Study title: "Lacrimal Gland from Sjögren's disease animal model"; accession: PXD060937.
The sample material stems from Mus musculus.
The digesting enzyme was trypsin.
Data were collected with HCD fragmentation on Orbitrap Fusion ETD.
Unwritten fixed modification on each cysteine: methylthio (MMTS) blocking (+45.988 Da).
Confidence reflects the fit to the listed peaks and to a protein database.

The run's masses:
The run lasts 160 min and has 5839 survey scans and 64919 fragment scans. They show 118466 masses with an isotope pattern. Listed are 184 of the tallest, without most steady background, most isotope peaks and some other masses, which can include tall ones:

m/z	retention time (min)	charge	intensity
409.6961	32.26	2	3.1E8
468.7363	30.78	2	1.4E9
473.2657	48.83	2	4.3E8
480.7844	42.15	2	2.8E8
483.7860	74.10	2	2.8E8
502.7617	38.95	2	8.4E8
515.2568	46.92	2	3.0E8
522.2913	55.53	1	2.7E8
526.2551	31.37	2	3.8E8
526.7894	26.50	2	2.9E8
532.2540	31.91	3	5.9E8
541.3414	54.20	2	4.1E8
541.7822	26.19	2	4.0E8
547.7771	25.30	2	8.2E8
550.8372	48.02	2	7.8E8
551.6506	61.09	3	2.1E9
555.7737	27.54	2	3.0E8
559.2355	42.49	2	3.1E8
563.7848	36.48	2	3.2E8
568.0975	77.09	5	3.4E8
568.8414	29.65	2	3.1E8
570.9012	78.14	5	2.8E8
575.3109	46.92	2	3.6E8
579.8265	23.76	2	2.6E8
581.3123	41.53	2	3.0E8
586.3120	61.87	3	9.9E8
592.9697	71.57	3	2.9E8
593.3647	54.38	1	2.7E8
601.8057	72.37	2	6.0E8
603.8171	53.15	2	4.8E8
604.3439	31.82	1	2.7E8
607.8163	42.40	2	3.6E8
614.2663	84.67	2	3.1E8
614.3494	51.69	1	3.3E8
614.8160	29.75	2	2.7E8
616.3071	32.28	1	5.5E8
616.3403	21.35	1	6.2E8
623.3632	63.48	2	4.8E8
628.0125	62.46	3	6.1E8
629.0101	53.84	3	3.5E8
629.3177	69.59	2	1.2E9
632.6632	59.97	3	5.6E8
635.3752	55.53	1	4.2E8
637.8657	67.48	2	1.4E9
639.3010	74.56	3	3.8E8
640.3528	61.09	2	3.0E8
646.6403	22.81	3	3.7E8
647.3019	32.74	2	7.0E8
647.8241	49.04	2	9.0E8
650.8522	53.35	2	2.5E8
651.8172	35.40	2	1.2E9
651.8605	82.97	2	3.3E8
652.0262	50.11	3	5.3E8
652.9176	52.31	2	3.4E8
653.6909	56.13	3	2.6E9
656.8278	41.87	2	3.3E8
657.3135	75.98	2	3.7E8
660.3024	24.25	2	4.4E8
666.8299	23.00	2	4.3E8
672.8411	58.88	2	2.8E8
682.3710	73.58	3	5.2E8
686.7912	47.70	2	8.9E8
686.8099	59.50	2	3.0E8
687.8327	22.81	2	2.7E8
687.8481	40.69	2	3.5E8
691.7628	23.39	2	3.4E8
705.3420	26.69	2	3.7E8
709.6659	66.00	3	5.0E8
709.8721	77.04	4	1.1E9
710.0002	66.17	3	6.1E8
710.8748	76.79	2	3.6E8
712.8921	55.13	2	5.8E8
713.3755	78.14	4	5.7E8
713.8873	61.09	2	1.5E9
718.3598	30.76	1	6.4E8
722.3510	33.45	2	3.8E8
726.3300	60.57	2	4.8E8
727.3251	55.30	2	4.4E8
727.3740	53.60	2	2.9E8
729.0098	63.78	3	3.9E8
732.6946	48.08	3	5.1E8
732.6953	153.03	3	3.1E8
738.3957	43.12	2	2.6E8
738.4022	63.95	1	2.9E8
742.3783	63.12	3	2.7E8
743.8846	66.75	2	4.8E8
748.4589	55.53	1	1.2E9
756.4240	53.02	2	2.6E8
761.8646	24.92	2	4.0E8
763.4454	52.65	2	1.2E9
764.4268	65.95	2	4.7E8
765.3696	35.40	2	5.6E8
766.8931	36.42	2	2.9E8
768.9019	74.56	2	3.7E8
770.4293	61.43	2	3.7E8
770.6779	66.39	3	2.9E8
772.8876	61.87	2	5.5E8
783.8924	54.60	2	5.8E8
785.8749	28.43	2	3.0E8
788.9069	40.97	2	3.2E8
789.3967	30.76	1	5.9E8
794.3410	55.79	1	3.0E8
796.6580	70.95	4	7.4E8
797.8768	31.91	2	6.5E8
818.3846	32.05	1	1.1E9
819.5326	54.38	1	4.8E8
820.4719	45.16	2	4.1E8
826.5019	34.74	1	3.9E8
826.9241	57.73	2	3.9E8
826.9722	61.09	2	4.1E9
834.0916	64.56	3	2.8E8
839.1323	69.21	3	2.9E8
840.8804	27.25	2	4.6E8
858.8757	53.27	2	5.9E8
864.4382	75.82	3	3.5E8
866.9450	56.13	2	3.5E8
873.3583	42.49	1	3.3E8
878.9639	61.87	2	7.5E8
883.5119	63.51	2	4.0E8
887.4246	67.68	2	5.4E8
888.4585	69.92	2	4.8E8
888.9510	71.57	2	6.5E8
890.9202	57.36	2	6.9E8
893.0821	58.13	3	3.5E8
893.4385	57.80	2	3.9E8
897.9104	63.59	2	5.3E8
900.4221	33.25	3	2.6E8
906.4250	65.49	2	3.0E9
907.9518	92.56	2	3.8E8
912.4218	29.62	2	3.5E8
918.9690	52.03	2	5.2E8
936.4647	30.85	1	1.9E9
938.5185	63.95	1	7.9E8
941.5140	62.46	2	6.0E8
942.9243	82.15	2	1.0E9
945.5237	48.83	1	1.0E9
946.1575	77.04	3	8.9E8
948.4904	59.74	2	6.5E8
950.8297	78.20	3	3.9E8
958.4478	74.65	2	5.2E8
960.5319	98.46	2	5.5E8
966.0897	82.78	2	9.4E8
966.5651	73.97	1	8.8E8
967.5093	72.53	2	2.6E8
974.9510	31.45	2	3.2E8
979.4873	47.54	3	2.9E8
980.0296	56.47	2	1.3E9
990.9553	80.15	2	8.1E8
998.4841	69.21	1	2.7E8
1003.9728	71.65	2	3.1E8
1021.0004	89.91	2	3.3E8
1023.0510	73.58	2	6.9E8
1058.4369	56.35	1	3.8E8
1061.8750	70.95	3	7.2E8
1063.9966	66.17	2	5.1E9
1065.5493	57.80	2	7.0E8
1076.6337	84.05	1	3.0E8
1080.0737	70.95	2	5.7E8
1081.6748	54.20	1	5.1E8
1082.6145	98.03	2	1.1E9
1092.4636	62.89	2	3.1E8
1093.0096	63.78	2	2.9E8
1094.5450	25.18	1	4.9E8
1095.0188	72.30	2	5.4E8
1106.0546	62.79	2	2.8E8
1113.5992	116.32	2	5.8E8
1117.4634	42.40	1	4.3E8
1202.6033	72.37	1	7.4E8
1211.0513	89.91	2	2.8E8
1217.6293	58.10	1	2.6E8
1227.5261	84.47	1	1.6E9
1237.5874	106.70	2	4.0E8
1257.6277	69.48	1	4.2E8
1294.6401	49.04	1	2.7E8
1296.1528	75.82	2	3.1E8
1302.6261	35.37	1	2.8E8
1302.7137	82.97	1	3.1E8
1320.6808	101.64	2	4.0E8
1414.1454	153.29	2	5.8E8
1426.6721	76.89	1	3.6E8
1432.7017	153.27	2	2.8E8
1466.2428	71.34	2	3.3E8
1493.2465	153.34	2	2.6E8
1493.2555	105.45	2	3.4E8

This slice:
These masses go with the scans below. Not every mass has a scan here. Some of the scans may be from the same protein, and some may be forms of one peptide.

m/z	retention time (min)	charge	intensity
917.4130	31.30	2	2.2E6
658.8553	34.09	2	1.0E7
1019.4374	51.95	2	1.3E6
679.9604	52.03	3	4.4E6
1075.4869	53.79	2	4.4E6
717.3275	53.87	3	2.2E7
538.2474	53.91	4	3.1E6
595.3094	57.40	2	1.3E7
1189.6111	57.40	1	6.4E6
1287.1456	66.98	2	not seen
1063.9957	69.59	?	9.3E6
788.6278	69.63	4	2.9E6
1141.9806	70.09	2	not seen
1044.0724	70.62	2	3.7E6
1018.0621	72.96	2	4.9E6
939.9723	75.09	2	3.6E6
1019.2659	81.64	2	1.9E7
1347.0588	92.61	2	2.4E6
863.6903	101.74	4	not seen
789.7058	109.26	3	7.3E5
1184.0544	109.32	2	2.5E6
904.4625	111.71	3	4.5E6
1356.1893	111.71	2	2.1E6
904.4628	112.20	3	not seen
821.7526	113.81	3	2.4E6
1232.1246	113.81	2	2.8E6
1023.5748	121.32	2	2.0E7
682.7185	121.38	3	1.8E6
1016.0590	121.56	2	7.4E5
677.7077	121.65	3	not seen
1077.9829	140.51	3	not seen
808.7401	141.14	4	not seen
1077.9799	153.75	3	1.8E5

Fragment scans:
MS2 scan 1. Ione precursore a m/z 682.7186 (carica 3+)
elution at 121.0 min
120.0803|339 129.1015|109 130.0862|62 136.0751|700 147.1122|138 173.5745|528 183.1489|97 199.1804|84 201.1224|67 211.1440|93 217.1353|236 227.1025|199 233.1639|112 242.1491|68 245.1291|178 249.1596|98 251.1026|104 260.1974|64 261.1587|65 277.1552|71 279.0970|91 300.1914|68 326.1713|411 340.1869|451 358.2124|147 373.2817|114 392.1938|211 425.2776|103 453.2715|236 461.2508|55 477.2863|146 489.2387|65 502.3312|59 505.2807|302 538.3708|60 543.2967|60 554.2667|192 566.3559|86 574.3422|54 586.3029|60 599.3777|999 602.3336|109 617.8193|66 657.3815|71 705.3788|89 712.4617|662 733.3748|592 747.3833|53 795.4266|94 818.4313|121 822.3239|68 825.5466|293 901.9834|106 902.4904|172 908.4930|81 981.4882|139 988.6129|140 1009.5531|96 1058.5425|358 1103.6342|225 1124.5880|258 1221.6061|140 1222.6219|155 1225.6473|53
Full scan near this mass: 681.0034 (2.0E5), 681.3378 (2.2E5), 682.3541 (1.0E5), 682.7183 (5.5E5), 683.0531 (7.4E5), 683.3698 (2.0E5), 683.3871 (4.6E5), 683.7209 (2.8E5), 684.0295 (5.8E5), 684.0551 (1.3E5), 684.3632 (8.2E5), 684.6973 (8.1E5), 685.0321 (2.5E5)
Sequence: FPFIPMPLDYILPELLK [99%]
From: Branched-chain alpha-ketoacid dehydrogenase kinase (Bckdk, O55028)
Marked peaks: {"imm F": 120.0803, "y1-H2O": 129.1015, "y1-NH3": 130.0862, "imm Y": 136.0751, "y1": 147.1122, "internal IP-CO": 183.1489, "internal IP": 211.1440, "a2": 217.1353, "internal PE": 227.1025, "internal FI-CO": 233.1639, "b2": 245.1291, "internal YI-CO": 249.1596, "internal DY-CO": 251.1026, "y2": 260.1974, "internal FI": 261.1587, "internal YI": 277.1552, "internal DY": 279.0970, "y5++": 300.1914, "internal PLD": 326.1713, "internal LPE": 340.1869, "internal PFI": 358.2124, "y3": 373.2817, "b3": 392.1938, "internal ILPE": 453.2715, "a4": 477.2863, "internal PLDY": 489.2387, "y4": 502.3312, "b4": 505.2807, "internal PMPLD": 554.2667, "a5": 574.3422, "internal PFIPM": 586.3029, "y5": 599.3777, "b5": 602.3336, "y11++": 657.3815, "a6": 705.3788, "y6": 712.4617, "b6": 733.3748, "y7": 825.5466, "y8": 988.6129, "b9": 1058.5425, "y9": 1103.6342, "b10": 1221.6061}

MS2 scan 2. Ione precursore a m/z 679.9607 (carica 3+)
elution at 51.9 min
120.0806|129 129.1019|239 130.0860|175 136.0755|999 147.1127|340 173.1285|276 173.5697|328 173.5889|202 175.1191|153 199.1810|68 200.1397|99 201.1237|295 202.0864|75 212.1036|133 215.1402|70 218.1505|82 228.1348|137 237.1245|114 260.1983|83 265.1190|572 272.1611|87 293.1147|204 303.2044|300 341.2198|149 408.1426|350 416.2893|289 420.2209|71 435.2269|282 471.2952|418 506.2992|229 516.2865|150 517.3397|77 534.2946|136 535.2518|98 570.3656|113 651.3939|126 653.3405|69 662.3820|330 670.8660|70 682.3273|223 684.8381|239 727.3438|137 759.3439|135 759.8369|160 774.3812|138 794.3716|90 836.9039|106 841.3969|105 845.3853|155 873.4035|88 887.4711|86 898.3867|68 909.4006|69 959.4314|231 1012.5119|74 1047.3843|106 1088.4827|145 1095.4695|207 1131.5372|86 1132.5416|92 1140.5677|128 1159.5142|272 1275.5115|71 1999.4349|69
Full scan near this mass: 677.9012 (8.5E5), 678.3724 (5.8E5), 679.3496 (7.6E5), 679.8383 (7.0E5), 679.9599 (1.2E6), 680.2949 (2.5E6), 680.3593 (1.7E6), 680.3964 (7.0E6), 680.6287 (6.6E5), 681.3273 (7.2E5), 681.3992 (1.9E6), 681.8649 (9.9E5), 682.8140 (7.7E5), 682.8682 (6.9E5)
Sequence: YEDICPSTHNM(ox)DVPNIK [99%]
From: Eukaryotic translation initiation factor 5A-1 (Eif5a, P63242) (or a close relative)
Marked peaks: {"y1-H2O": 129.1019, "y1-NH3": 130.0860, "imm Y": 136.0755, "y1": 147.1127, "y2": 260.1983, "a2": 265.1190, "b2": 293.1147, "b3": 408.1426, "y4": 471.2952, "y5": 570.3656, "y12++": 684.8381, "y13++": 759.3439, "y15-CH4SO++": 841.3969, "y15++": 873.4035}
Probably co-isolated: SLAENYFDSTGR (2+, m/z 680.31): y1 175.1191, b2 201.1237, b3 272.1611, y4 420.2209, y5 535.2518, y7 845.3853, y8 959.4314, y10 1159.5142

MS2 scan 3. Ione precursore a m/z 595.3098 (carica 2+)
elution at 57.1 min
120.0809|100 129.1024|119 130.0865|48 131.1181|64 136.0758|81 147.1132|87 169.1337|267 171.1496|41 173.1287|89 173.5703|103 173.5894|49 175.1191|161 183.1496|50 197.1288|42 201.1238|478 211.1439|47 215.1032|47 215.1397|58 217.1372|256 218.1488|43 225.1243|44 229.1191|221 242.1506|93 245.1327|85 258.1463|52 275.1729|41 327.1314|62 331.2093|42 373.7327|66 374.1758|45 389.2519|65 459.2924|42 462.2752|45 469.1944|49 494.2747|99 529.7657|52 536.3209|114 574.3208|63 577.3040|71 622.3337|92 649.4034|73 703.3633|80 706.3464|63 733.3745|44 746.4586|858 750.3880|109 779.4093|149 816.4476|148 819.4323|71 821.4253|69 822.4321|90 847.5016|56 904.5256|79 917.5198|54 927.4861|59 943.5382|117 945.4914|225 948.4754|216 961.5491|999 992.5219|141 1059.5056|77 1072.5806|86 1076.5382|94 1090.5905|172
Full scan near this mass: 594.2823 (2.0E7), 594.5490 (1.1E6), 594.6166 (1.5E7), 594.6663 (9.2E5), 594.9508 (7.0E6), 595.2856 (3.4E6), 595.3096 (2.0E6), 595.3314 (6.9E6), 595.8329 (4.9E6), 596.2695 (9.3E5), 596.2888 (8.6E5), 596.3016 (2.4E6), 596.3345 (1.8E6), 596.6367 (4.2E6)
Sequence: LMELEDALQK [99%]
From: Keratin, type II cytoskeletal 75 (Krt75, Q8BGZ7) (or a close relative), a common contaminant
Marked peaks: {"y1-H2O": 129.1024, "y1-NH3": 130.0865, "y1": 147.1132, "a2": 217.1372, "b2": 245.1327, "y2-NH3": 258.1463, "y2": 275.1729, "b3": 374.1758, "y4": 459.2924, "y9-H2O++": 529.7657, "y5": 574.3208, "y6": 703.3633, "y7": 816.4476, "y8-H2O": 927.4861, "y8": 945.4914, "y9-NH3": 1059.5056, "y9": 1076.5382}
Probably co-isolated: VEGGTPLFTLR (2+, m/z 595.33): y1 175.1191, b2 229.1191, y3 389.2519, y4 536.3209, y5 649.4034, y6 746.4586, y7 847.5016, y8 904.5256, y9 961.5491, y10 1090.5905

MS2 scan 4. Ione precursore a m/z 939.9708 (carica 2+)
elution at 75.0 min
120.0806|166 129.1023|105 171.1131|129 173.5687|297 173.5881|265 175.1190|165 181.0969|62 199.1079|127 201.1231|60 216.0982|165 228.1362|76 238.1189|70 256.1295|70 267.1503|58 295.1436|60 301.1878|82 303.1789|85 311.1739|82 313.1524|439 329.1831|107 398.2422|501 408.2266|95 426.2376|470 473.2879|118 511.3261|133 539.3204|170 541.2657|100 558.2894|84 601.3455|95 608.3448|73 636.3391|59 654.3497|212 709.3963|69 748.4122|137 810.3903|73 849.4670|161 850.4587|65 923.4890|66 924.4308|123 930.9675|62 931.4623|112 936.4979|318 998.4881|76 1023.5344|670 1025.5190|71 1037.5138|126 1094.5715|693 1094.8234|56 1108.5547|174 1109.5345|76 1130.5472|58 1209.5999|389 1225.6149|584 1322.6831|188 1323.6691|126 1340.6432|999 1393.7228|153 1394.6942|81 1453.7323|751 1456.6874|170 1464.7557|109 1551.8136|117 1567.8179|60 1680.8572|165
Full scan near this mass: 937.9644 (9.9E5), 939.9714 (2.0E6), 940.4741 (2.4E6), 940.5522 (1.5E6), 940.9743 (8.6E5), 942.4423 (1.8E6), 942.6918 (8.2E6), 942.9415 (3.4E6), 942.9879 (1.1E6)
Sequence: PTGGIIDMASSTFQGIQR [99%]
From: Intermembrane lipid transfer protein VPS13C (Vps13c, Q8BX70)
Marked peaks: {"imm F": 120.0806, "a2": 171.1131, "y1": 175.1190, "b2-H2O": 181.0969, "b2": 199.1079, "internal TGG": 216.0982, "a3": 228.1362, "b3-H2O": 238.1189, "b3": 256.1295, "b4-H2O": 295.1436, "y2": 303.1789, "b4": 313.1524, "internal TGGI": 329.1831, "a5": 398.2422, "b5-H2O": 408.2266, "b5": 426.2376, "y4": 473.2879, "a6": 511.3261, "b6": 539.3204, "y5": 601.3455, "b7-H2O": 636.3391, "b7": 654.3497, "y6": 748.4122, "y7": 849.4670, "precursor-H2O++": 930.9675, "precursor-NH3++": 931.4623, "y8": 936.4979, "y9": 1023.5344, "y10": 1094.5715, "y11": 1225.6149, "y12": 1340.6432, "y13": 1453.7323, "y16": 1680.8572}

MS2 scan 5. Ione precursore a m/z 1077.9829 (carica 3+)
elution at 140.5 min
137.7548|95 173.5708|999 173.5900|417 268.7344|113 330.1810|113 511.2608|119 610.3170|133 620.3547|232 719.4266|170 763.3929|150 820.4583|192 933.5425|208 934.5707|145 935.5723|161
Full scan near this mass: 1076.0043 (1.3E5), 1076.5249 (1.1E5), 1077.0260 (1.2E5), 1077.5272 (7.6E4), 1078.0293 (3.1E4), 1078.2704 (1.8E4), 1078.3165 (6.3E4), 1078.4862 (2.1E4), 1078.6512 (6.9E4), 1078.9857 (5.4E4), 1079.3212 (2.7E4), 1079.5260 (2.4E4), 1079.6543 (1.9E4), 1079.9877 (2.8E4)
Sequence: GFSLWAVLFVLGRLLTLILSVLTVGFGLAR [60%]; alternatively none of these [40%]
From: Translocating chain-associated membrane protein 1 (Tram1, Q91V04), if the peptide is right
Marked peaks: {"y6": 620.3547, "y7": 719.4266, "y8": 820.4583, "y9": 933.5425}

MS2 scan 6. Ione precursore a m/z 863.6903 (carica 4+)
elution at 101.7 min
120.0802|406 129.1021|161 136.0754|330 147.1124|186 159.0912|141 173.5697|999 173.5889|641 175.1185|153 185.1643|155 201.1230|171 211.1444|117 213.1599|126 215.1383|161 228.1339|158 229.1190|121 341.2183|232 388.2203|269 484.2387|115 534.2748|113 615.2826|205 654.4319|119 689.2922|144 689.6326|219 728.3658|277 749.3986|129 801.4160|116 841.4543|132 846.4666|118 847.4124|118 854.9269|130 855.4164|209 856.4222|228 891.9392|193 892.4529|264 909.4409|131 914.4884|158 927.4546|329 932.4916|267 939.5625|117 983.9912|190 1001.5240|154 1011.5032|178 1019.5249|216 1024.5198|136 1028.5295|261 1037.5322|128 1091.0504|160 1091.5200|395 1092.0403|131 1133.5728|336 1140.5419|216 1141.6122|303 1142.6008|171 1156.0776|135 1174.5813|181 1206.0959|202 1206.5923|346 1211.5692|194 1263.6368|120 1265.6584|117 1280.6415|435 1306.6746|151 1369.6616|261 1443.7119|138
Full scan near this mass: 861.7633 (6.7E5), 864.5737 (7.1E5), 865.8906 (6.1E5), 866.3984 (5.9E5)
Sequence: IVQVAQAMSLTEDVLAAALADHLPEDKWSSDK [90%]
From: GPI-anchor transamidase component PIGS (Pigs, Q6PD26)
Marked peaks: {"y1-H2O": 129.1021, "y1": 147.1124, "imm W": 159.0912, "a2": 185.1643, "b2": 213.1599, "b3": 341.2183, "b8": 841.4543, "y15-H2O++": 847.4124, "y15++": 856.4222, "y16++": 891.9392, "y17++": 927.4546, "y18++": 983.9912, "y19-H2O++": 1024.5198, "y20++": 1091.0504, "y9": 1091.5200, "y22++": 1206.0959, "y22++ iso1": 1206.5923, "b13-NH3": 1369.6616}

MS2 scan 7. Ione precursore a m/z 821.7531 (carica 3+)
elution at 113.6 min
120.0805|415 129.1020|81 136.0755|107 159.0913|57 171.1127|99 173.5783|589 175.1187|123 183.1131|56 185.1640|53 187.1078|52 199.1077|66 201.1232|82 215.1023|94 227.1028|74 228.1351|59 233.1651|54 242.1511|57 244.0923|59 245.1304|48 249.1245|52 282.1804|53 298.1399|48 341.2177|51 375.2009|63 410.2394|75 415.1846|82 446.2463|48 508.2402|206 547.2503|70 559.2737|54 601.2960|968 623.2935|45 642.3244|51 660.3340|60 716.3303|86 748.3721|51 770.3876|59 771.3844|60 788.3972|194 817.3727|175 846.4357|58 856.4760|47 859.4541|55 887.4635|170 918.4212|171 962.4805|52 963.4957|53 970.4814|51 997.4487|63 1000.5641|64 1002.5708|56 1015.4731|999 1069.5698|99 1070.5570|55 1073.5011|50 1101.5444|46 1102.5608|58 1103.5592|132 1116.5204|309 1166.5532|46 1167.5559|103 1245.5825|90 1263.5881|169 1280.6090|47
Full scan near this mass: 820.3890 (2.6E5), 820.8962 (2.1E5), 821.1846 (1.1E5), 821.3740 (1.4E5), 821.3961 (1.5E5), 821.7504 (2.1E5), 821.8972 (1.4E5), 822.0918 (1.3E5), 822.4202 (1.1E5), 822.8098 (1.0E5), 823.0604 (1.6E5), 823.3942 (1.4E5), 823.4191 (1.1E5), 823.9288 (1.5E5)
Sequence: VDQGFLGAVISLFTPTTDPEAER [99%]
From: Intermembrane lipid transfer protein VPS13C (Vps13c, Q8BX70)
Marked peaks: {"imm F": 120.0805, "internal LG": 171.1127, "y1": 175.1187, "internal IS-H2O": 183.1131, "a2": 187.1078, "internal TP": 199.1077, "internal IS": 201.1232, "b2": 215.1023, "internal PE": 227.1028, "internal GAV": 228.1351, "internal LGA": 242.1511, "internal DQ": 244.0923, "internal FT": 249.1245, "internal PEA": 298.1399, "internal LGAV": 341.2177, "y3": 375.2009, "internal PTTD": 415.1846, "y9++": 508.2402, "b5": 547.2503, "y5": 601.2960, "y11-H2O++": 623.2935, "b6-H2O": 642.3244, "b6": 660.3340, "y6": 716.3303, "b8-H2O": 770.3876, "b8-H2O iso1": 771.3844, "b8": 788.3972, "y7": 817.3727, "b9": 887.4635, "y8": 918.4212, "y9": 1015.4731, "b11-H2O": 1069.5698, "b11-NH3": 1070.5570, "y10": 1116.5204, "y11-H2O": 1245.5825, "y11": 1263.5881}

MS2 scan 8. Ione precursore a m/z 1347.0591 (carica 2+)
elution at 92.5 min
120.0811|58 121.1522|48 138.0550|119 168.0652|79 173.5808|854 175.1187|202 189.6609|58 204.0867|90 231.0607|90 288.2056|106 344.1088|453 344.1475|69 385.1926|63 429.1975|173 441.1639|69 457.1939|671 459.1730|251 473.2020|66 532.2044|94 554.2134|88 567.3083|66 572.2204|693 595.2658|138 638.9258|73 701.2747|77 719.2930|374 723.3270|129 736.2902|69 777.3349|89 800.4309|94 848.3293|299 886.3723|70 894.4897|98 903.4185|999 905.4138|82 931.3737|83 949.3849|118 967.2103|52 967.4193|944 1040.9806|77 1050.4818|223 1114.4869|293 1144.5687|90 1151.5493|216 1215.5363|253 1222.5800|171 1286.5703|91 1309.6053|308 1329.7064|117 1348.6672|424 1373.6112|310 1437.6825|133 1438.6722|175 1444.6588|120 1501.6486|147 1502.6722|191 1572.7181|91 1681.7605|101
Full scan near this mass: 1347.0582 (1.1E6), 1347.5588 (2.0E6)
Sequence: (ac)-ADDLDFETGDAGASATFPM(ox)QCSALR [99%]
From: Eukaryotic translation initiation factor 5A-1 (Eif5a, P63242)
Marked peaks: {"imm F": 120.0811, "y1": 175.1187, "internal DD": 231.0607, "y2": 288.2056, "b3": 344.1088, "internal DDL": 344.1475, "a4": 429.1975, "b4": 457.1939, "internal DDLD": 459.1730, "b5-H2O": 554.2134, "b5": 572.2204, "y5": 595.2658, "b6-H2O": 701.2747, "b6": 719.2930, "y6": 723.3270, "b7": 848.3293, "y8-CH4SO": 903.4185, "b8-H2O": 931.3737, "b8": 949.3849, "y8": 967.4193, "y9-CH4SO": 1050.4818, "y9": 1114.4869, "y10": 1215.5363, "y11-CH4SO": 1222.5800, "y11": 1286.5703, "y12-CH4SO": 1309.6053, "y12": 1373.6112, "y13": 1444.6588, "y14": 1501.6486, "y15": 1572.7181}

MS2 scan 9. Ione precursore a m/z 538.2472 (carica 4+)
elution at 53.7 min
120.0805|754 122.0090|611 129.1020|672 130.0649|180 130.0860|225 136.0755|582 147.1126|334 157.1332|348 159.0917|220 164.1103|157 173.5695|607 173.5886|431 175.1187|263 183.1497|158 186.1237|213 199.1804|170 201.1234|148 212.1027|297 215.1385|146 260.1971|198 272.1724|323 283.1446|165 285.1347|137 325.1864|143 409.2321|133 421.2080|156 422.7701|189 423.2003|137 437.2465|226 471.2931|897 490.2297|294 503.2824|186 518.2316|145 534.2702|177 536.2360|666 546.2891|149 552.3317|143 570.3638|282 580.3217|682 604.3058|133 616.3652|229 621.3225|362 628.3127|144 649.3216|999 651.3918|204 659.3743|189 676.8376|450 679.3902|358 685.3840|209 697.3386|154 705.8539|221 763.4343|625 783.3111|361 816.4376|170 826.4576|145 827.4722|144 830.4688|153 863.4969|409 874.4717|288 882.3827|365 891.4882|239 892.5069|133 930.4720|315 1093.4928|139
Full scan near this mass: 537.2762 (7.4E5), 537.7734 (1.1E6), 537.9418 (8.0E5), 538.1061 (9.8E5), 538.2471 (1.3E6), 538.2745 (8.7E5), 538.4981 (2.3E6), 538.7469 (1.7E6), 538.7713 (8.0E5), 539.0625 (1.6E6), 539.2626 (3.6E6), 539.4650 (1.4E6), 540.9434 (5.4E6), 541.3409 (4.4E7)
Relative to scan 2, this peptide measures about 112.10 Da heavier. The peaks in common include that scan's y1, y2, y4 and y5.
Sequence: KYEDICPSTHNMDVPNIK [99%]
From: Eukaryotic translation initiation factor 5A-1 (Eif5a, P63242) (or a close relative)
Marked peaks: {"y1-H2O": 129.1020, "y1-NH3": 130.0860, "imm Y": 136.0755, "y1": 147.1126, "y2": 260.1971, "internal PNI": 325.1864, "b3": 421.2080, "internal PSTH": 423.2003, "y4": 471.2931, "b4-H2O": 518.2316, "y9++": 534.2702, "b4": 536.2360, "y5": 570.3638, "a5": 621.3225, "y11++": 628.3127, "b5": 649.3216, "y12++": 676.8376, "y6": 685.3840, "y7": 816.4376, "y8": 930.4720}

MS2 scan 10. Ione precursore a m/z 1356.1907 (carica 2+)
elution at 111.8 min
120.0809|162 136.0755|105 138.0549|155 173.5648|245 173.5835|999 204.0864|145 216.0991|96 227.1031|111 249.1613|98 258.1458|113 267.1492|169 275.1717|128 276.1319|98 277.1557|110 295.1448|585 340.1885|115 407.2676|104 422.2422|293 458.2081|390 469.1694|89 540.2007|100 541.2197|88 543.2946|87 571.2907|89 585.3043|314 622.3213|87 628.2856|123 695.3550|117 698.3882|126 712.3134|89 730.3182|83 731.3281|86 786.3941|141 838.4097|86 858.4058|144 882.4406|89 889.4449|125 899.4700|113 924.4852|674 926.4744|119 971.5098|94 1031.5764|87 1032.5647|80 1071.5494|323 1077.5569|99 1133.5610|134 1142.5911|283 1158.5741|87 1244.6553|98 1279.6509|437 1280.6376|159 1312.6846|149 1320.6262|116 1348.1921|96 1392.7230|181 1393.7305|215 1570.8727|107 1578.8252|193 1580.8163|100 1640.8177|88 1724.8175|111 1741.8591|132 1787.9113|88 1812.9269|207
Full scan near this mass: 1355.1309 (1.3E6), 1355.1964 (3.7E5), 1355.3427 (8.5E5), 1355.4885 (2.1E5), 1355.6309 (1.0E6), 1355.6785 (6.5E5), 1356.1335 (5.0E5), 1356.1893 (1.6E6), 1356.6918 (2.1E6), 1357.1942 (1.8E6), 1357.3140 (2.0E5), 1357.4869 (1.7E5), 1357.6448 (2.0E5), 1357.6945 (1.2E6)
Sequence: FFYISQLAYWLHAFPELYFQK [99%]
From: Translocating chain-associated membrane protein 1 (Tram1, Q91V04)
Marked peaks: {"imm F": 120.0809, "imm Y": 136.0755, "internal SQ": 216.0991, "internal PE": 227.1031, "internal YI-CO": 249.1613, "y2-NH3": 258.1458, "a2": 267.1492, "y2": 275.1717, "internal YI": 277.1557, "b2": 295.1448, "internal PEL": 340.1885, "y3": 422.2422, "b3": 458.2081, "a4": 543.2946, "b4": 571.2907, "y4": 585.3043, "y5": 698.3882, "b6": 786.3941, "b7-NH3": 882.4406, "b7": 899.4700, "y7": 924.4852, "y8": 1071.5494, "b9": 1133.5610, "y9": 1142.5911, "y10": 1279.6509, "y11": 1392.7230, "y11 iso1": 1393.7305, "y12": 1578.8252, "b13": 1640.8177, "y13-NH3": 1724.8175, "y13": 1741.8591, "b14": 1787.9113, "y14": 1812.9269}

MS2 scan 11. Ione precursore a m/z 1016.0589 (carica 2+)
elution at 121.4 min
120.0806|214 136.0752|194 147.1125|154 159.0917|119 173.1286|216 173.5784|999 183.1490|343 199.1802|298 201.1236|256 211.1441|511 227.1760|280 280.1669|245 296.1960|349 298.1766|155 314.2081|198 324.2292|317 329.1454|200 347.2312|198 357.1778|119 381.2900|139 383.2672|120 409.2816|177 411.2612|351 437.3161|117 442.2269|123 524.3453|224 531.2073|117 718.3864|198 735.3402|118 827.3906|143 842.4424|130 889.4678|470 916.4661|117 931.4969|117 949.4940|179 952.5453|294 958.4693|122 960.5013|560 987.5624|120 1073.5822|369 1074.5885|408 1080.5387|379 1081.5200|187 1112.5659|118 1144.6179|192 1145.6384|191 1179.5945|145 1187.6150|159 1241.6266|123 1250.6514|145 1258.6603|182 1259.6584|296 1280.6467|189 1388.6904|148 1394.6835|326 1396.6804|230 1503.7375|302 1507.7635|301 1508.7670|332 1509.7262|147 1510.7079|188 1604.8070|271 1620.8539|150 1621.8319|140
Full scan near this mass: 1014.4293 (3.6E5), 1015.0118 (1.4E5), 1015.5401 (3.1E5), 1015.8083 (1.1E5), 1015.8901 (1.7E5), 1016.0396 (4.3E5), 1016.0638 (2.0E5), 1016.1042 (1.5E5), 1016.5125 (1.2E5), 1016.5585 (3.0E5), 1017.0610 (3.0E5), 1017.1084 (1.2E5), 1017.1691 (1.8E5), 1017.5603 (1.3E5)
Sequence: ISPIILNTVMTIMAAMSPK [99%]
From: Intermembrane lipid transfer protein VPS13C (Vps13c, Q8BX70)
Marked peaks: {"y1": 147.1125, "a2": 173.1286, "b2": 201.1236, "b3-H2O": 280.1669, "b3": 298.1766, "internal PII": 324.2292, "a4": 383.2672, "b4": 411.2612, "internal PIIL": 437.3161, "b5": 524.3453, "y9": 949.4940, "y11": 1179.5945, "y12": 1280.6467, "y13": 1394.6835, "y14": 1507.7635, "y14 iso1": 1508.7670, "y15": 1620.8539}
Probably co-isolated: LISLTDENALAGNEELTVK (2+, m/z 1015.54): b2 227.1760, b3 314.2081, y3 347.2312, y8 889.4678, y9 960.5013, y10 1073.5822, y11 1144.6179, y12 1258.6603

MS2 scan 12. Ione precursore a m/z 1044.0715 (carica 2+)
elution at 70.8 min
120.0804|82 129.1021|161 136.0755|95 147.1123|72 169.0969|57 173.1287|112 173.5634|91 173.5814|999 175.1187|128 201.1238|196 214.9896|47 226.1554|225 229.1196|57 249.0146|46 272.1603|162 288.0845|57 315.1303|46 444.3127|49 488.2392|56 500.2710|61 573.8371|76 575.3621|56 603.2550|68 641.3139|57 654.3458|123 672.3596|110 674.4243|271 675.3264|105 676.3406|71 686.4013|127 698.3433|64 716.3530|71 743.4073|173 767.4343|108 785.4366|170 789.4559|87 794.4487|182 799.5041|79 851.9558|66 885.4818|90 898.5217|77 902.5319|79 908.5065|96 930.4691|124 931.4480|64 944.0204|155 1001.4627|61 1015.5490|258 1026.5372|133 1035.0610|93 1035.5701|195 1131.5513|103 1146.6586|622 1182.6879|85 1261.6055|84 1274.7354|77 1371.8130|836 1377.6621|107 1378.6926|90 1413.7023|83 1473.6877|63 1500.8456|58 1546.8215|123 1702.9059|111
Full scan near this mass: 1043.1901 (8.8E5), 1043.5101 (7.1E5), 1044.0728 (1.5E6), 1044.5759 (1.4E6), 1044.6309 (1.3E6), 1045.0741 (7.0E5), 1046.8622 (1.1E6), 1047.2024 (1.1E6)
Sequence: SIALDSEPKPFIDVSVITR [99%]
From: Intermembrane lipid transfer protein VPS13C (Vps13c, Q8BX70)
Marked peaks: {"imm F": 120.0804, "a2": 173.1287, "y1": 175.1187, "b2": 201.1238, "internal PK": 226.1554, "internal LD": 229.1196, "b3": 272.1603, "b5": 500.2710, "y10++": 573.8371, "y5": 575.3621, "y6": 674.4243, "y12++": 686.4013, "b7-H2O": 698.3433, "b7": 716.3530, "y14-H2O++": 785.4366, "y7": 789.4559, "y14++": 794.4487, "y15++": 851.9558, "y8": 902.5319, "y16++": 908.5065, "y17++": 944.0204, "precursor-H2O++": 1035.0610, "precursor-NH3++": 1035.5701, "y10": 1146.6586, "y11": 1274.7354, "y12": 1371.8130, "b13": 1413.7023, "y13": 1500.8456, "y15": 1702.9059}

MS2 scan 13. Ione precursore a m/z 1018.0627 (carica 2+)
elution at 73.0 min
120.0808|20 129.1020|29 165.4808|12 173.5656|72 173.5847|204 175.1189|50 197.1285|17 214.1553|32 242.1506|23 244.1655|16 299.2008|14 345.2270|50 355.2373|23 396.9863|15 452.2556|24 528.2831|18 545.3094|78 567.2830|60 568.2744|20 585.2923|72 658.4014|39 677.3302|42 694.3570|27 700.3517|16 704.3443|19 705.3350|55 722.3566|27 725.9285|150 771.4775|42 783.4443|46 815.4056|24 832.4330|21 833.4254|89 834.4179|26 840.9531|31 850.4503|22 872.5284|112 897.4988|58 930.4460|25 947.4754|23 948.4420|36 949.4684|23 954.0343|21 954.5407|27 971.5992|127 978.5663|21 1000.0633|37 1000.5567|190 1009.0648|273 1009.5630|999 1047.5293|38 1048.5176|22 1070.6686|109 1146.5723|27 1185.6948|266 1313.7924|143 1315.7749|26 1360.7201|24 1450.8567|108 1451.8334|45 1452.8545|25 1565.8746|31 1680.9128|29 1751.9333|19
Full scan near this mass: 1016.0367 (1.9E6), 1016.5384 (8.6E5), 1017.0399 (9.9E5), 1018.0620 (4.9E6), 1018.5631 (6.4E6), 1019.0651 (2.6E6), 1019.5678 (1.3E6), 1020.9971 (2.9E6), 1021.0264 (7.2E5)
Sequence: QLLDDHKDVVTLLAEGLR [99%]
From: Branched-chain alpha-ketoacid dehydrogenase kinase (Bckdk, O55028)
Marked peaks: {"y1": 175.1189, "a2": 214.1553, "b2": 242.1506, "y3": 345.2270, "b3": 355.2373, "b4-H2O": 452.2556, "y5-NH3": 528.2831, "y5": 545.3094, "b5-H2O": 567.2830, "b5": 585.2923, "y6": 658.4014, "a6": 694.3570, "b6-H2O": 704.3443, "b6-NH3": 705.3350, "b6": 722.3566, "y13++": 725.9285, "y7": 771.4775, "y14++": 783.4443, "b7-H2O": 832.4330, "b7-NH3": 833.4254, "y15++": 840.9531, "b7": 850.4503, "y8": 872.5284, "y16++": 897.4988, "b8-H2O": 947.4754, "b8-NH3": 948.4420, "y17++": 954.0343, "y17++ iso1": 954.5407, "y9": 971.5992, "precursor-H2O++": 1009.0648, "precursor-NH3++": 1009.5630, "b9-NH3": 1047.5293, "y10": 1070.6686, "y11": 1185.6948, "y12": 1313.7924, "b12-NH3": 1360.7201, "y13": 1450.8567, "y14": 1565.8746, "y15": 1680.9128}

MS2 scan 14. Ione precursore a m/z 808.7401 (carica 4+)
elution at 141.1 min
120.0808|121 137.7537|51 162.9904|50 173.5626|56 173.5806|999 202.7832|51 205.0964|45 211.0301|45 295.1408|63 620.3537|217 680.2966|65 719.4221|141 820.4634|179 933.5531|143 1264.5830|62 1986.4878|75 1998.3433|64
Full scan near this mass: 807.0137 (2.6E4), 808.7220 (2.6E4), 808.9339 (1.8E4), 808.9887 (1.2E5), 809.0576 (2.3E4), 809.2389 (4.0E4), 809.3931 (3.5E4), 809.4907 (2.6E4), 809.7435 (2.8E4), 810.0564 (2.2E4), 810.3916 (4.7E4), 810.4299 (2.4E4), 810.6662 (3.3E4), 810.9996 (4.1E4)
Sequence: GFSLWAVLFVLGRLLTLILSVLTVGFGLAR [60%]; alternatively none of these [40%]
From: Translocating chain-associated membrane protein 1 (Tram1, Q91V04), if the peptide is right
Marked peaks: {"imm F": 120.0808, "b2": 205.0964, "y6": 620.3537, "y7": 719.4221, "y8": 820.4634, "y9": 933.5531}

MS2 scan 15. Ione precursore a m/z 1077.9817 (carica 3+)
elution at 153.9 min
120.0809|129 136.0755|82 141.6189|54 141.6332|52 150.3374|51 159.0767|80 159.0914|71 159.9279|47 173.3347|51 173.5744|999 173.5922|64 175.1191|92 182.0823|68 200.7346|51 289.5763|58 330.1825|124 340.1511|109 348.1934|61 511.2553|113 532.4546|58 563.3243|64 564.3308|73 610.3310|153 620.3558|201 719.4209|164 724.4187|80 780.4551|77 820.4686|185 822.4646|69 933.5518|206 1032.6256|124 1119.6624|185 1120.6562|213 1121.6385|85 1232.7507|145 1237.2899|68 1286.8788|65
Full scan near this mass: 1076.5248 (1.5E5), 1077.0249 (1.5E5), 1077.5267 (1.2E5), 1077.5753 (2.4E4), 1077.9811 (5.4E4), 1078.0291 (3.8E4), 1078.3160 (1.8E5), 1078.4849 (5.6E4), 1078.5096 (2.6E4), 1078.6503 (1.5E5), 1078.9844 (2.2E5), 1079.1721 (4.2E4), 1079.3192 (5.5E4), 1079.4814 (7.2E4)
Sequence: GFSLWAVLFVLGRLLTLILSVLTVGFGLAR [90%]
From: Translocating chain-associated membrane protein 1 (Tram1, Q91V04)
Marked peaks: {"imm F": 120.0809, "imm W": 159.0914, "y1": 175.1191, "internal FSL-H2O": 330.1825, "internal FSL": 348.1934, "y5": 563.3243, "y6": 620.3558, "y7": 719.4209, "b14++": 780.4551, "y8": 820.4686, "y9": 933.5518, "y10": 1032.6256, "y11": 1119.6624, "y11 iso1": 1120.6562, "y12": 1232.7507}

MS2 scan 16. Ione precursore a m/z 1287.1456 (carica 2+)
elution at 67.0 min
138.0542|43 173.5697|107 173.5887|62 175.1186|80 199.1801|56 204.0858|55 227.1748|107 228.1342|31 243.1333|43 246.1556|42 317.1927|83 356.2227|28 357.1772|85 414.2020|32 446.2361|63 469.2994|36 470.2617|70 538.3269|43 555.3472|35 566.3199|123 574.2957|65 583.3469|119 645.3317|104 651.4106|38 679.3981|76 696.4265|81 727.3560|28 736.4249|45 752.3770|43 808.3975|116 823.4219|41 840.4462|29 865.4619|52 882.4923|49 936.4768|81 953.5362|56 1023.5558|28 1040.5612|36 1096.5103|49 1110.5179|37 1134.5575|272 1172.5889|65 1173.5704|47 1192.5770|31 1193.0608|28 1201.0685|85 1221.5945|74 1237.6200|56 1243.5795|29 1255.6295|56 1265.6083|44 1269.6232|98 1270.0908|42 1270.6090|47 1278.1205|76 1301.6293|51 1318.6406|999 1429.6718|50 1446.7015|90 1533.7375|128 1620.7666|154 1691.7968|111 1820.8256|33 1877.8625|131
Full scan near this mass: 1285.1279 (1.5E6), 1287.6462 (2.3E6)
Sequence: ILLENLGEASSQPSPTQYAQEAAR [99%]
From: Intermembrane lipid transfer protein VPS13C (Vps13c, Q8BX70)
Marked peaks: {"y1": 175.1186, "a2": 199.1801, "b2": 227.1748, "internal NL": 228.1342, "internal LE": 243.1333, "y2": 246.1556, "y3": 317.1927, "internal LEN": 357.1772, "y4": 446.2361, "b4": 469.2994, "internal LLEN": 470.2617, "a5": 555.3472, "b5-NH3": 566.3199, "y5": 574.2957, "b5": 583.3469, "y6": 645.3317, "b6-NH3": 679.3981, "b6": 696.4265, "b7-NH3": 736.4249, "y7": 808.3975, "b8-NH3": 865.4619, "b8": 882.4923, "b9": 953.5362, "b10": 1040.5612, "y10": 1134.5575, "y11": 1221.5945, "b12-H2O": 1237.6200, "precursor-H2O++": 1278.1205, "y12-NH3": 1301.6293, "y12": 1318.6406, "y13-NH3": 1429.6718, "y13": 1446.7015, "y14": 1533.7375, "y15": 1620.7666, "y16": 1691.7968, "y17": 1820.8256, "y18": 1877.8625}

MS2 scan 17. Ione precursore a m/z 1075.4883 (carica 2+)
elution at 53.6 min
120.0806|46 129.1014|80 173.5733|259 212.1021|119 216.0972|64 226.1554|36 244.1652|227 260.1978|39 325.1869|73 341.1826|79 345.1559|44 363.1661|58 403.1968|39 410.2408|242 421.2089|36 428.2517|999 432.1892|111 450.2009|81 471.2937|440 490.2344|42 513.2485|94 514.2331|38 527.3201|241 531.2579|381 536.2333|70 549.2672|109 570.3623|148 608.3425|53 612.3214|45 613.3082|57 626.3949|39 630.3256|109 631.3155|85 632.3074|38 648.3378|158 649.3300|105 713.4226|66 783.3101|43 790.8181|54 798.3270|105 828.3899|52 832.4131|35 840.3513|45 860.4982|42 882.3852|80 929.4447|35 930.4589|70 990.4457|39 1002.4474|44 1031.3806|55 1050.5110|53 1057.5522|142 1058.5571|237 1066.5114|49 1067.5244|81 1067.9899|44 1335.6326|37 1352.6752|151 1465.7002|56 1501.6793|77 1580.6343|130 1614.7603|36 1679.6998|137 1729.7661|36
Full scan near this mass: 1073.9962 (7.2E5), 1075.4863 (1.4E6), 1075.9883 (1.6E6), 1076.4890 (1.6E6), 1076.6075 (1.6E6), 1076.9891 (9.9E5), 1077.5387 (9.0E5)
The same neutral mass as scan 9, in a different charge state and at about the same time. Recurring here: that scan's b3, b4, b5, y2, y4, y5 and y8.
Sequence: KYEDICPSTHNMDVPNIK [99%]
From: Eukaryotic translation initiation factor 5A-1 (Eif5a, P63242) (or a close relative)
Marked peaks: {"y1-H2O": 129.1014, "y2": 260.1978, "internal PNI": 325.1869, "b3-H2O": 403.1968, "b3": 421.2089, "y4": 471.2937, "b4": 536.2333, "y5": 570.3623, "b5-H2O": 631.3155, "b5-NH3": 632.3074, "b5": 649.3300, "b13++": 790.8181, "b6": 798.3270, "b14++": 840.3513, "y8": 930.4589, "b17++": 1002.4474, "y9-NH3": 1050.5110, "precursor-H2O++": 1066.5114, "y9": 1067.5244, "y12-NH3": 1335.6326, "y12": 1352.6752, "y13": 1501.6793, "b13": 1580.6343, "y14": 1614.7603, "b14": 1679.6998, "y15": 1729.7661}

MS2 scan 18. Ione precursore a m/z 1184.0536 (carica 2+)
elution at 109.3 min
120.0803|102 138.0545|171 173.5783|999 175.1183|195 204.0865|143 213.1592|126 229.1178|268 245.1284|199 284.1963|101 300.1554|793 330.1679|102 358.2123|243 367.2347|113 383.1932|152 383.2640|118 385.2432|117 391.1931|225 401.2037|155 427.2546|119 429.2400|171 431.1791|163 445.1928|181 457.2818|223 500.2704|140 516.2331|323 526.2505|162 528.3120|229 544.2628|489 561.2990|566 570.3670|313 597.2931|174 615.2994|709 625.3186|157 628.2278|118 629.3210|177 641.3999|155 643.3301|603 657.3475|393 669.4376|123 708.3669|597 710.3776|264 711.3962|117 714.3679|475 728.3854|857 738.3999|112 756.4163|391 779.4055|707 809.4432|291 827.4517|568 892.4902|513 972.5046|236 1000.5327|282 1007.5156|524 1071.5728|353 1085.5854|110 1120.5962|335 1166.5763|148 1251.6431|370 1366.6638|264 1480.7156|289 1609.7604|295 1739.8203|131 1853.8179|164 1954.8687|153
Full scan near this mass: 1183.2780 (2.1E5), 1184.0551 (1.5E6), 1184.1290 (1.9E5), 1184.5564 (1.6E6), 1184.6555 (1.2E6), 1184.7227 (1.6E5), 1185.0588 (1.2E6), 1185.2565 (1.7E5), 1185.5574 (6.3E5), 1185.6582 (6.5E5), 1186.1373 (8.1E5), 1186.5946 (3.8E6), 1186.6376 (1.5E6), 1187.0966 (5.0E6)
Sequence: LDAITDEENDMLDLAFGLTDR [99%]
From: Adrenodoxin, mitochondrial (Fdx1, P46656)
Marked peaks: {"imm F": 120.0803, "y1": 175.1183, "b2": 229.1178, "b3": 300.1554, "internal ITD": 330.1679, "y3": 391.1931, "internal DAIT": 401.2037, "y5": 561.2990, "b6": 629.3210, "y6": 708.3669, "y7": 779.4055, "y8": 892.4902, "y9": 1007.5156, "y10": 1120.5962, "y11": 1251.6431, "y12": 1366.6638, "y13": 1480.7156, "y14": 1609.7604, "y16": 1853.8179, "y17": 1954.8687}

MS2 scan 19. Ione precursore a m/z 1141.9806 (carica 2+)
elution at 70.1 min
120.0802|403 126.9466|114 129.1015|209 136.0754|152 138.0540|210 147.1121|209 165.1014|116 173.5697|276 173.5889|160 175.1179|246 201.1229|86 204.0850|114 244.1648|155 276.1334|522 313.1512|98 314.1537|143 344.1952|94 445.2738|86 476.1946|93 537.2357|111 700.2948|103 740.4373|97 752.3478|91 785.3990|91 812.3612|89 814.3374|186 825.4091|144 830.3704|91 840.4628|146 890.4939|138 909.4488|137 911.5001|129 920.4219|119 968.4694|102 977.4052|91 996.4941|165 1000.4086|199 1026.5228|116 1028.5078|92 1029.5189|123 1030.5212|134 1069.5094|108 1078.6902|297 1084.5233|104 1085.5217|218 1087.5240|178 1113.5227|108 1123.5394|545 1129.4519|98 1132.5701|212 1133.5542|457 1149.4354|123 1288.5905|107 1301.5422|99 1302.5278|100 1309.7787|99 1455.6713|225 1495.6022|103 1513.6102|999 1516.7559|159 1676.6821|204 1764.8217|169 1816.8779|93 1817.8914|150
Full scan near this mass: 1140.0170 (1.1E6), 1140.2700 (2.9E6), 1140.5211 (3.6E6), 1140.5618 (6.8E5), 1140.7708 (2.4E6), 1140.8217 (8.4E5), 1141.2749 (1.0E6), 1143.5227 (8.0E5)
Sequence: FQMSLYPDATEGENYGDMSK [99%]
From: Intermembrane lipid transfer protein VPS13C (Vps13c, Q8BX70)
Marked peaks: {"imm F": 120.0802, "y1-H2O": 129.1015, "imm Y": 136.0754, "y1": 147.1121, "b2": 276.1334, "b4-H2O": 476.1946, "y5": 537.2357, "y6": 700.2948, "b6-H2O": 752.3478, "y7": 814.3374, "y9": 1000.4086, "y10": 1129.4519, "y12": 1301.5422, "y14-H2O": 1495.6022, "y14": 1513.6102, "y15": 1676.6821}

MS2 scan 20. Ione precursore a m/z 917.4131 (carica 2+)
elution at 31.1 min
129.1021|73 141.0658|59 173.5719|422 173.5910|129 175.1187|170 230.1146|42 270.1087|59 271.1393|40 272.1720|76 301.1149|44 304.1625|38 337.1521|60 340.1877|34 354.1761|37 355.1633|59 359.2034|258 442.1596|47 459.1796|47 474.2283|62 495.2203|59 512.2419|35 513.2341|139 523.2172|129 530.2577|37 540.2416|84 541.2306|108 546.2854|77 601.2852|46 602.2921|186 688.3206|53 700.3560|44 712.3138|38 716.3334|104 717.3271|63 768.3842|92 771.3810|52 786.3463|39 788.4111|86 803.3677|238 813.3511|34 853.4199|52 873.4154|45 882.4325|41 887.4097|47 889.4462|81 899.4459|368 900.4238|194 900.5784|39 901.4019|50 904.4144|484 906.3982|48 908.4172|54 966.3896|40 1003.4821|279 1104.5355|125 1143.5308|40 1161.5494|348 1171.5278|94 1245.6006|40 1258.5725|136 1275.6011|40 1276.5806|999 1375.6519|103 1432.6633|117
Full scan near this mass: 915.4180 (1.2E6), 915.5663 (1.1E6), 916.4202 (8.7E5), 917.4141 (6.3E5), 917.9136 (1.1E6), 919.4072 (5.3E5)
Sequence: GTENGVN(deam)GTVTSNGADSPR [99%]
From: Translocating chain-associated membrane protein 1 (Tram1, Q91V04)
Marked peaks: {"b2-H2O": 141.0658, "y1": 175.1187, "b3-H2O": 270.1087, "internal NGV": 271.1393, "y2": 272.1720, "internal ENG": 301.1149, "y3": 359.2034, "b5-NH3": 442.1596, "b5": 459.1796, "y4": 474.2283, "b6-H2O": 540.2416, "b6-NH3": 541.2306, "y6": 602.2921, "y14++": 688.3206, "y7": 716.3334, "y8-NH3": 786.3463, "y8": 803.3677, "b9-H2O": 813.3511, "y9": 904.4144, "precursor-H2O++": 908.4172, "y10": 1003.4821, "y11": 1104.5355, "y12-H2O": 1143.5308, "y12": 1161.5494, "y13-H2O": 1258.5725, "y13": 1276.5806, "y14": 1375.6519, "y15": 1432.6633}

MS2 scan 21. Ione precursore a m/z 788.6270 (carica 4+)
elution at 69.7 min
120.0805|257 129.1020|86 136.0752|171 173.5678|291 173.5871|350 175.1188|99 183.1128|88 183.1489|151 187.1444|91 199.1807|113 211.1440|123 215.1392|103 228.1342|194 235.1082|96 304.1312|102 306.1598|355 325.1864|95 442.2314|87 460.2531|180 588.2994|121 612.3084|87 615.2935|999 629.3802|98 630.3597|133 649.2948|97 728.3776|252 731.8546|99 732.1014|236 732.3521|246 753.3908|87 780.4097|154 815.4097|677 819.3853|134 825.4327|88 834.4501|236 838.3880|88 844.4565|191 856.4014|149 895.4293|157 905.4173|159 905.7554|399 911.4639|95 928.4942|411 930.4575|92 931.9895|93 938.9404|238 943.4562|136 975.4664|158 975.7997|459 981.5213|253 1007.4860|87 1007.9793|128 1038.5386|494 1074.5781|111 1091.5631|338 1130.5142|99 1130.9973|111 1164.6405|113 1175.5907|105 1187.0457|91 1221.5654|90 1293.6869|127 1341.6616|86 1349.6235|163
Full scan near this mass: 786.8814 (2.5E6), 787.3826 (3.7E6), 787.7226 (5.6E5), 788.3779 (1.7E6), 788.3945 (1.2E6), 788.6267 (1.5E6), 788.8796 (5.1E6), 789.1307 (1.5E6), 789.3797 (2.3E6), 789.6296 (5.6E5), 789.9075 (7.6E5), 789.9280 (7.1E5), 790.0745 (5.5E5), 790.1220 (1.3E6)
Sequence: INPLFGHLDMHSGGQSGPMHGFGFGLPTSR [99%]
From: Branched-chain alpha-ketoacid dehydrogenase kinase (Bckdk, O55028)
Marked peaks: {"imm F": 120.0805, "y3-NH3++": 173.5871, "y1": 175.1188, "b2": 228.1342, "b3": 325.1864, "y4": 460.2531, "y11++": 588.2994, "y6": 630.3597, "y28++++": 731.8546, "y28++++ iso1": 732.1014, "y28++++ iso2": 732.3521, "y8": 834.4501, "y16++": 838.3880, "y25+++": 856.4014, "y18++": 895.4293, "y26+++": 905.4173, "y26+++ iso1": 905.7554, "b27+++": 930.4575, "y19++": 938.9404, "y28+++": 975.4664, "y28+++ iso1": 975.7997, "y9": 981.5213, "y20++": 1007.4860, "y20++ iso1": 1007.9793, "y10": 1038.5386, "y22++": 1130.5142, "y11": 1175.5907, "y23++": 1187.0457}
Probably co-isolated: FSSYYLSLPPDMR (2+, m/z 788.38): b2 235.1082, y2 306.1598, y5 615.2935, y6 728.3776, y7 815.4097, y8 928.4942, y9 1091.5631, y11 1341.6616

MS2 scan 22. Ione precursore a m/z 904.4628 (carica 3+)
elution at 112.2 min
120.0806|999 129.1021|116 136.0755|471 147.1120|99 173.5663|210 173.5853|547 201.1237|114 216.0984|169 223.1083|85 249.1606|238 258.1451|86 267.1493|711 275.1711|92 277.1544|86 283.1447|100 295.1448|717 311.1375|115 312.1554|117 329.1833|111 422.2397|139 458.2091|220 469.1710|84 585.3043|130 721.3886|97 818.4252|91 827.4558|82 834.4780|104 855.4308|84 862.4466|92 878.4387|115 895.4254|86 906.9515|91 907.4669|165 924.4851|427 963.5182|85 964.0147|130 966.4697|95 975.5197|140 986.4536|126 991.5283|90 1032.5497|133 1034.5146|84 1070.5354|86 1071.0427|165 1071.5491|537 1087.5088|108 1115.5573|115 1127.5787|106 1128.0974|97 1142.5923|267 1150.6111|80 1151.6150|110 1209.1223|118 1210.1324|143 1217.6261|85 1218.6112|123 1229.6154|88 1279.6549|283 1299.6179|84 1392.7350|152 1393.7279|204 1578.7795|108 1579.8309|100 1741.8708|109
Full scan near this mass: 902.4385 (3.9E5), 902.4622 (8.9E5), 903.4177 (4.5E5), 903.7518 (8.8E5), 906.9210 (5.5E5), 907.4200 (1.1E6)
Same neutral mass as scan 10, in a different charge state and at about the same time. Shared peaks include that scan's y3, y4, y7, y8, y9, y10, y11 and y13.
Sequence: FFYISQLAYWLHAFPELYFQK [99%]
From: Translocating chain-associated membrane protein 1 (Tram1, Q91V04)
Marked peaks: {"imm F": 120.0806, "y1-H2O": 129.1021, "imm Y": 136.0755, "y1": 147.1120, "internal IS": 201.1237, "internal SQ": 216.0984, "internal YI-CO": 249.1606, "y2-NH3": 258.1451, "a2": 267.1493, "y2": 275.1711, "internal YI": 277.1544, "internal FY-CO": 283.1447, "b2": 295.1448, "internal FY": 311.1375, "internal ISQ": 329.1833, "y3": 422.2397, "b3": 458.2091, "y4": 585.3043, "y13-H2O++": 862.4466, "y14++": 906.9515, "y7-NH3": 907.4669, "y7": 924.4851, "y15++": 963.5182, "y15++ iso1": 964.0147, "y17++": 1071.0427, "y8": 1071.5491, "b9-H2O": 1115.5573, "y18++": 1127.5787, "y9": 1142.5923, "y19++": 1209.1223, "y10": 1279.6549, "y11": 1392.7350, "y11 iso1": 1393.7279, "y13": 1741.8708}

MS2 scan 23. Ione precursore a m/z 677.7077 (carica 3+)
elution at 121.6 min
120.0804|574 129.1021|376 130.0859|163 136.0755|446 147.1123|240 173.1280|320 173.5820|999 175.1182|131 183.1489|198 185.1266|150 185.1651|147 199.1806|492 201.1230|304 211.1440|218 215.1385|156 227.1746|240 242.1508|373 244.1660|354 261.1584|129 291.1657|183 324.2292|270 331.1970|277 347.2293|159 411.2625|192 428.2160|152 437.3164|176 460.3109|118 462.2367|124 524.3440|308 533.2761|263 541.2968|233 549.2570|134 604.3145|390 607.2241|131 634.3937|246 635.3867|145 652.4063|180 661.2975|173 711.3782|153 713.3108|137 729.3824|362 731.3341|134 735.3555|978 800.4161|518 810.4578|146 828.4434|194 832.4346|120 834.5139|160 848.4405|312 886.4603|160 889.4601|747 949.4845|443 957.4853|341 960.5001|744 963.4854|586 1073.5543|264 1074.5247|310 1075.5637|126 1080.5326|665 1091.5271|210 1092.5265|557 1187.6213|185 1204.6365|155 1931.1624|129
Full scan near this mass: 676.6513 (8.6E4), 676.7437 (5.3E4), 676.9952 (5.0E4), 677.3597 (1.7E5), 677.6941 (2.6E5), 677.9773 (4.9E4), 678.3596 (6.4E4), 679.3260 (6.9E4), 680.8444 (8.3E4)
Same neutral mass as scan 11, in a different charge state and at about the same time. Recurring here: that scan's b2, b4, b5, y1 and y9.
Sequence: ISPIILNTVMTIMAAMSPK [99%]
From: Intermembrane lipid transfer protein VPS13C (Vps13c, Q8BX70)
Marked peaks: {"y1-H2O": 129.1021, "y1-NH3": 130.0859, "y1": 147.1123, "a2": 173.1280, "b2": 201.1230, "y2": 244.1660, "internal PII": 324.2292, "y3": 331.1970, "b4": 411.2625, "internal PIIL": 437.3164, "y4": 462.2367, "b5": 524.3440, "y5": 533.2761, "y6": 604.3145, "internal PIILNT": 652.4063, "y7": 735.3555, "b8-H2O": 834.5139, "y8": 848.4405, "y9": 949.4845, "y10": 1080.5326}
Probably co-isolated: LISLTDENALAGNEELTVK (3+, m/z 677.36): b2 227.1746, y3 347.2293, y4 460.3109, y8 889.4601, b9 957.4853, y9 960.5001

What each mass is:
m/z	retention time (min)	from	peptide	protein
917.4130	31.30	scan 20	GTENGVN(deam)GTVTSNGADSPR	Tram1
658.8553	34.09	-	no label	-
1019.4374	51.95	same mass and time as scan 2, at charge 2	YEDICPSTHNM(ox)DVPNIK	Eif5a (or a close relative)
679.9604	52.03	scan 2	YEDICPSTHNM(ox)DVPNIK	Eif5a (or a close relative)
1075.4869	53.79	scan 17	KYEDICPSTHNMDVPNIK	Eif5a (or a close relative)
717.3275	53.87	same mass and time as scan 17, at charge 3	KYEDICPSTHNMDVPNIK	Eif5a (or a close relative)
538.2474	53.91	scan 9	KYEDICPSTHNMDVPNIK	Eif5a (or a close relative)
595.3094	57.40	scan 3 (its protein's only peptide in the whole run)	LMELEDALQK	Krt75 (or a close relative), a contaminant (rests on one peptide)
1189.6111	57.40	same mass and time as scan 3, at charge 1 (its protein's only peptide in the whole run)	LMELEDALQK	Krt75 (or a close relative), a contaminant (rests on one peptide)
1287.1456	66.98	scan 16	ILLENLGEASSQPSPTQYAQEAAR	Vps13c
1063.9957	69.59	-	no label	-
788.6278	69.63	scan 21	INPLFGHLDMHSGGQSGPMHGFGFGLPTSR	Bckdk
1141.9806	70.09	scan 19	FQMSLYPDATEGENYGDMSK	Vps13c
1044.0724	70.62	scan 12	SIALDSEPKPFIDVSVITR	Vps13c
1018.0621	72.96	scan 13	QLLDDHKDVVTLLAEGLR	Bckdk
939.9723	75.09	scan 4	PTGGIIDMASSTFQGIQR	Vps13c
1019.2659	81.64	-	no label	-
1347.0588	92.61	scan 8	(ac)-ADDLDFETGDAGASATFPM(ox)QCSALR	Eif5a
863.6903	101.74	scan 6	IVQVAQAMSLTEDVLAAALADHLPEDKWSSDK	Pigs
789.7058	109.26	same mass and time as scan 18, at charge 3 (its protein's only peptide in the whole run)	LDAITDEENDMLDLAFGLTDR	Fdx1 (rests on one peptide)
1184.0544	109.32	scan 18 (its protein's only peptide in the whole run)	LDAITDEENDMLDLAFGLTDR	Fdx1 (rests on one peptide)
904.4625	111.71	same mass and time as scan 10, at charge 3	FFYISQLAYWLHAFPELYFQK	Tram1
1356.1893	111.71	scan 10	FFYISQLAYWLHAFPELYFQK	Tram1
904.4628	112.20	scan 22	FFYISQLAYWLHAFPELYFQK	Tram1
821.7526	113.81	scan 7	VDQGFLGAVISLFTPTTDPEAER	Vps13c
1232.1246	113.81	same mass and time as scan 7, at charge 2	VDQGFLGAVISLFTPTTDPEAER	Vps13c
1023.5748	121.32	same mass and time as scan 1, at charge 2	FPFIPMPLDYILPELLK	Bckdk
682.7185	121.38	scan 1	FPFIPMPLDYILPELLK	Bckdk
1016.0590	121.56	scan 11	ISPIILNTVMTIMAAMSPK	Vps13c
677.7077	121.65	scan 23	ISPIILNTVMTIMAAMSPK	Vps13c
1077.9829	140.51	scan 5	GFSLWAVLFVLGRLLTLILSVLTVGFGLAR (uncertain)	Tram1, if the peptide is right
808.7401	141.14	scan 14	GFSLWAVLFVLGRLLTLILSVLTVGFGLAR (uncertain)	Tram1, if the peptide is right
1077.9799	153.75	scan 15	GFSLWAVLFVLGRLLTLILSVLTVGFGLAR	Tram1

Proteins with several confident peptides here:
- Scans 1, 13 and 21: 3 peptides of Branched-chain alpha-ketoacid dehydrogenase kinase (Bckdk, O55028). These scans cover residues 157-174, 262-278 and 345-374 of its 412 residues.
- Scans 2, 8, 9 and 17: 3 peptides of Eukaryotic translation initiation factor 5A-1 (Eif5a, P63242). These scans cover residues 2-26 and 68-85 of its 154 residues. 2 of the peptides could also come from a close relative.
- Scans 4, 7, 11, 12, 16, 19 and 23: 6 peptides of Intermembrane lipid transfer protein VPS13C (Vps13c, Q8BX70). These scans cover residues 1669-1688, 1878-1901, 2199-2217, 3225-3243, 3267-3289 and 3561-3578 of its 3748 residues.
- Scans 10, 15, 20 and 22: 3 peptides of Translocating chain-associated membrane protein 1 (Tram1, Q91V04). These scans cover residues 167-187, 249-278 and 349-367 of its 374 residues. Scans 5 and 14 may belong here too.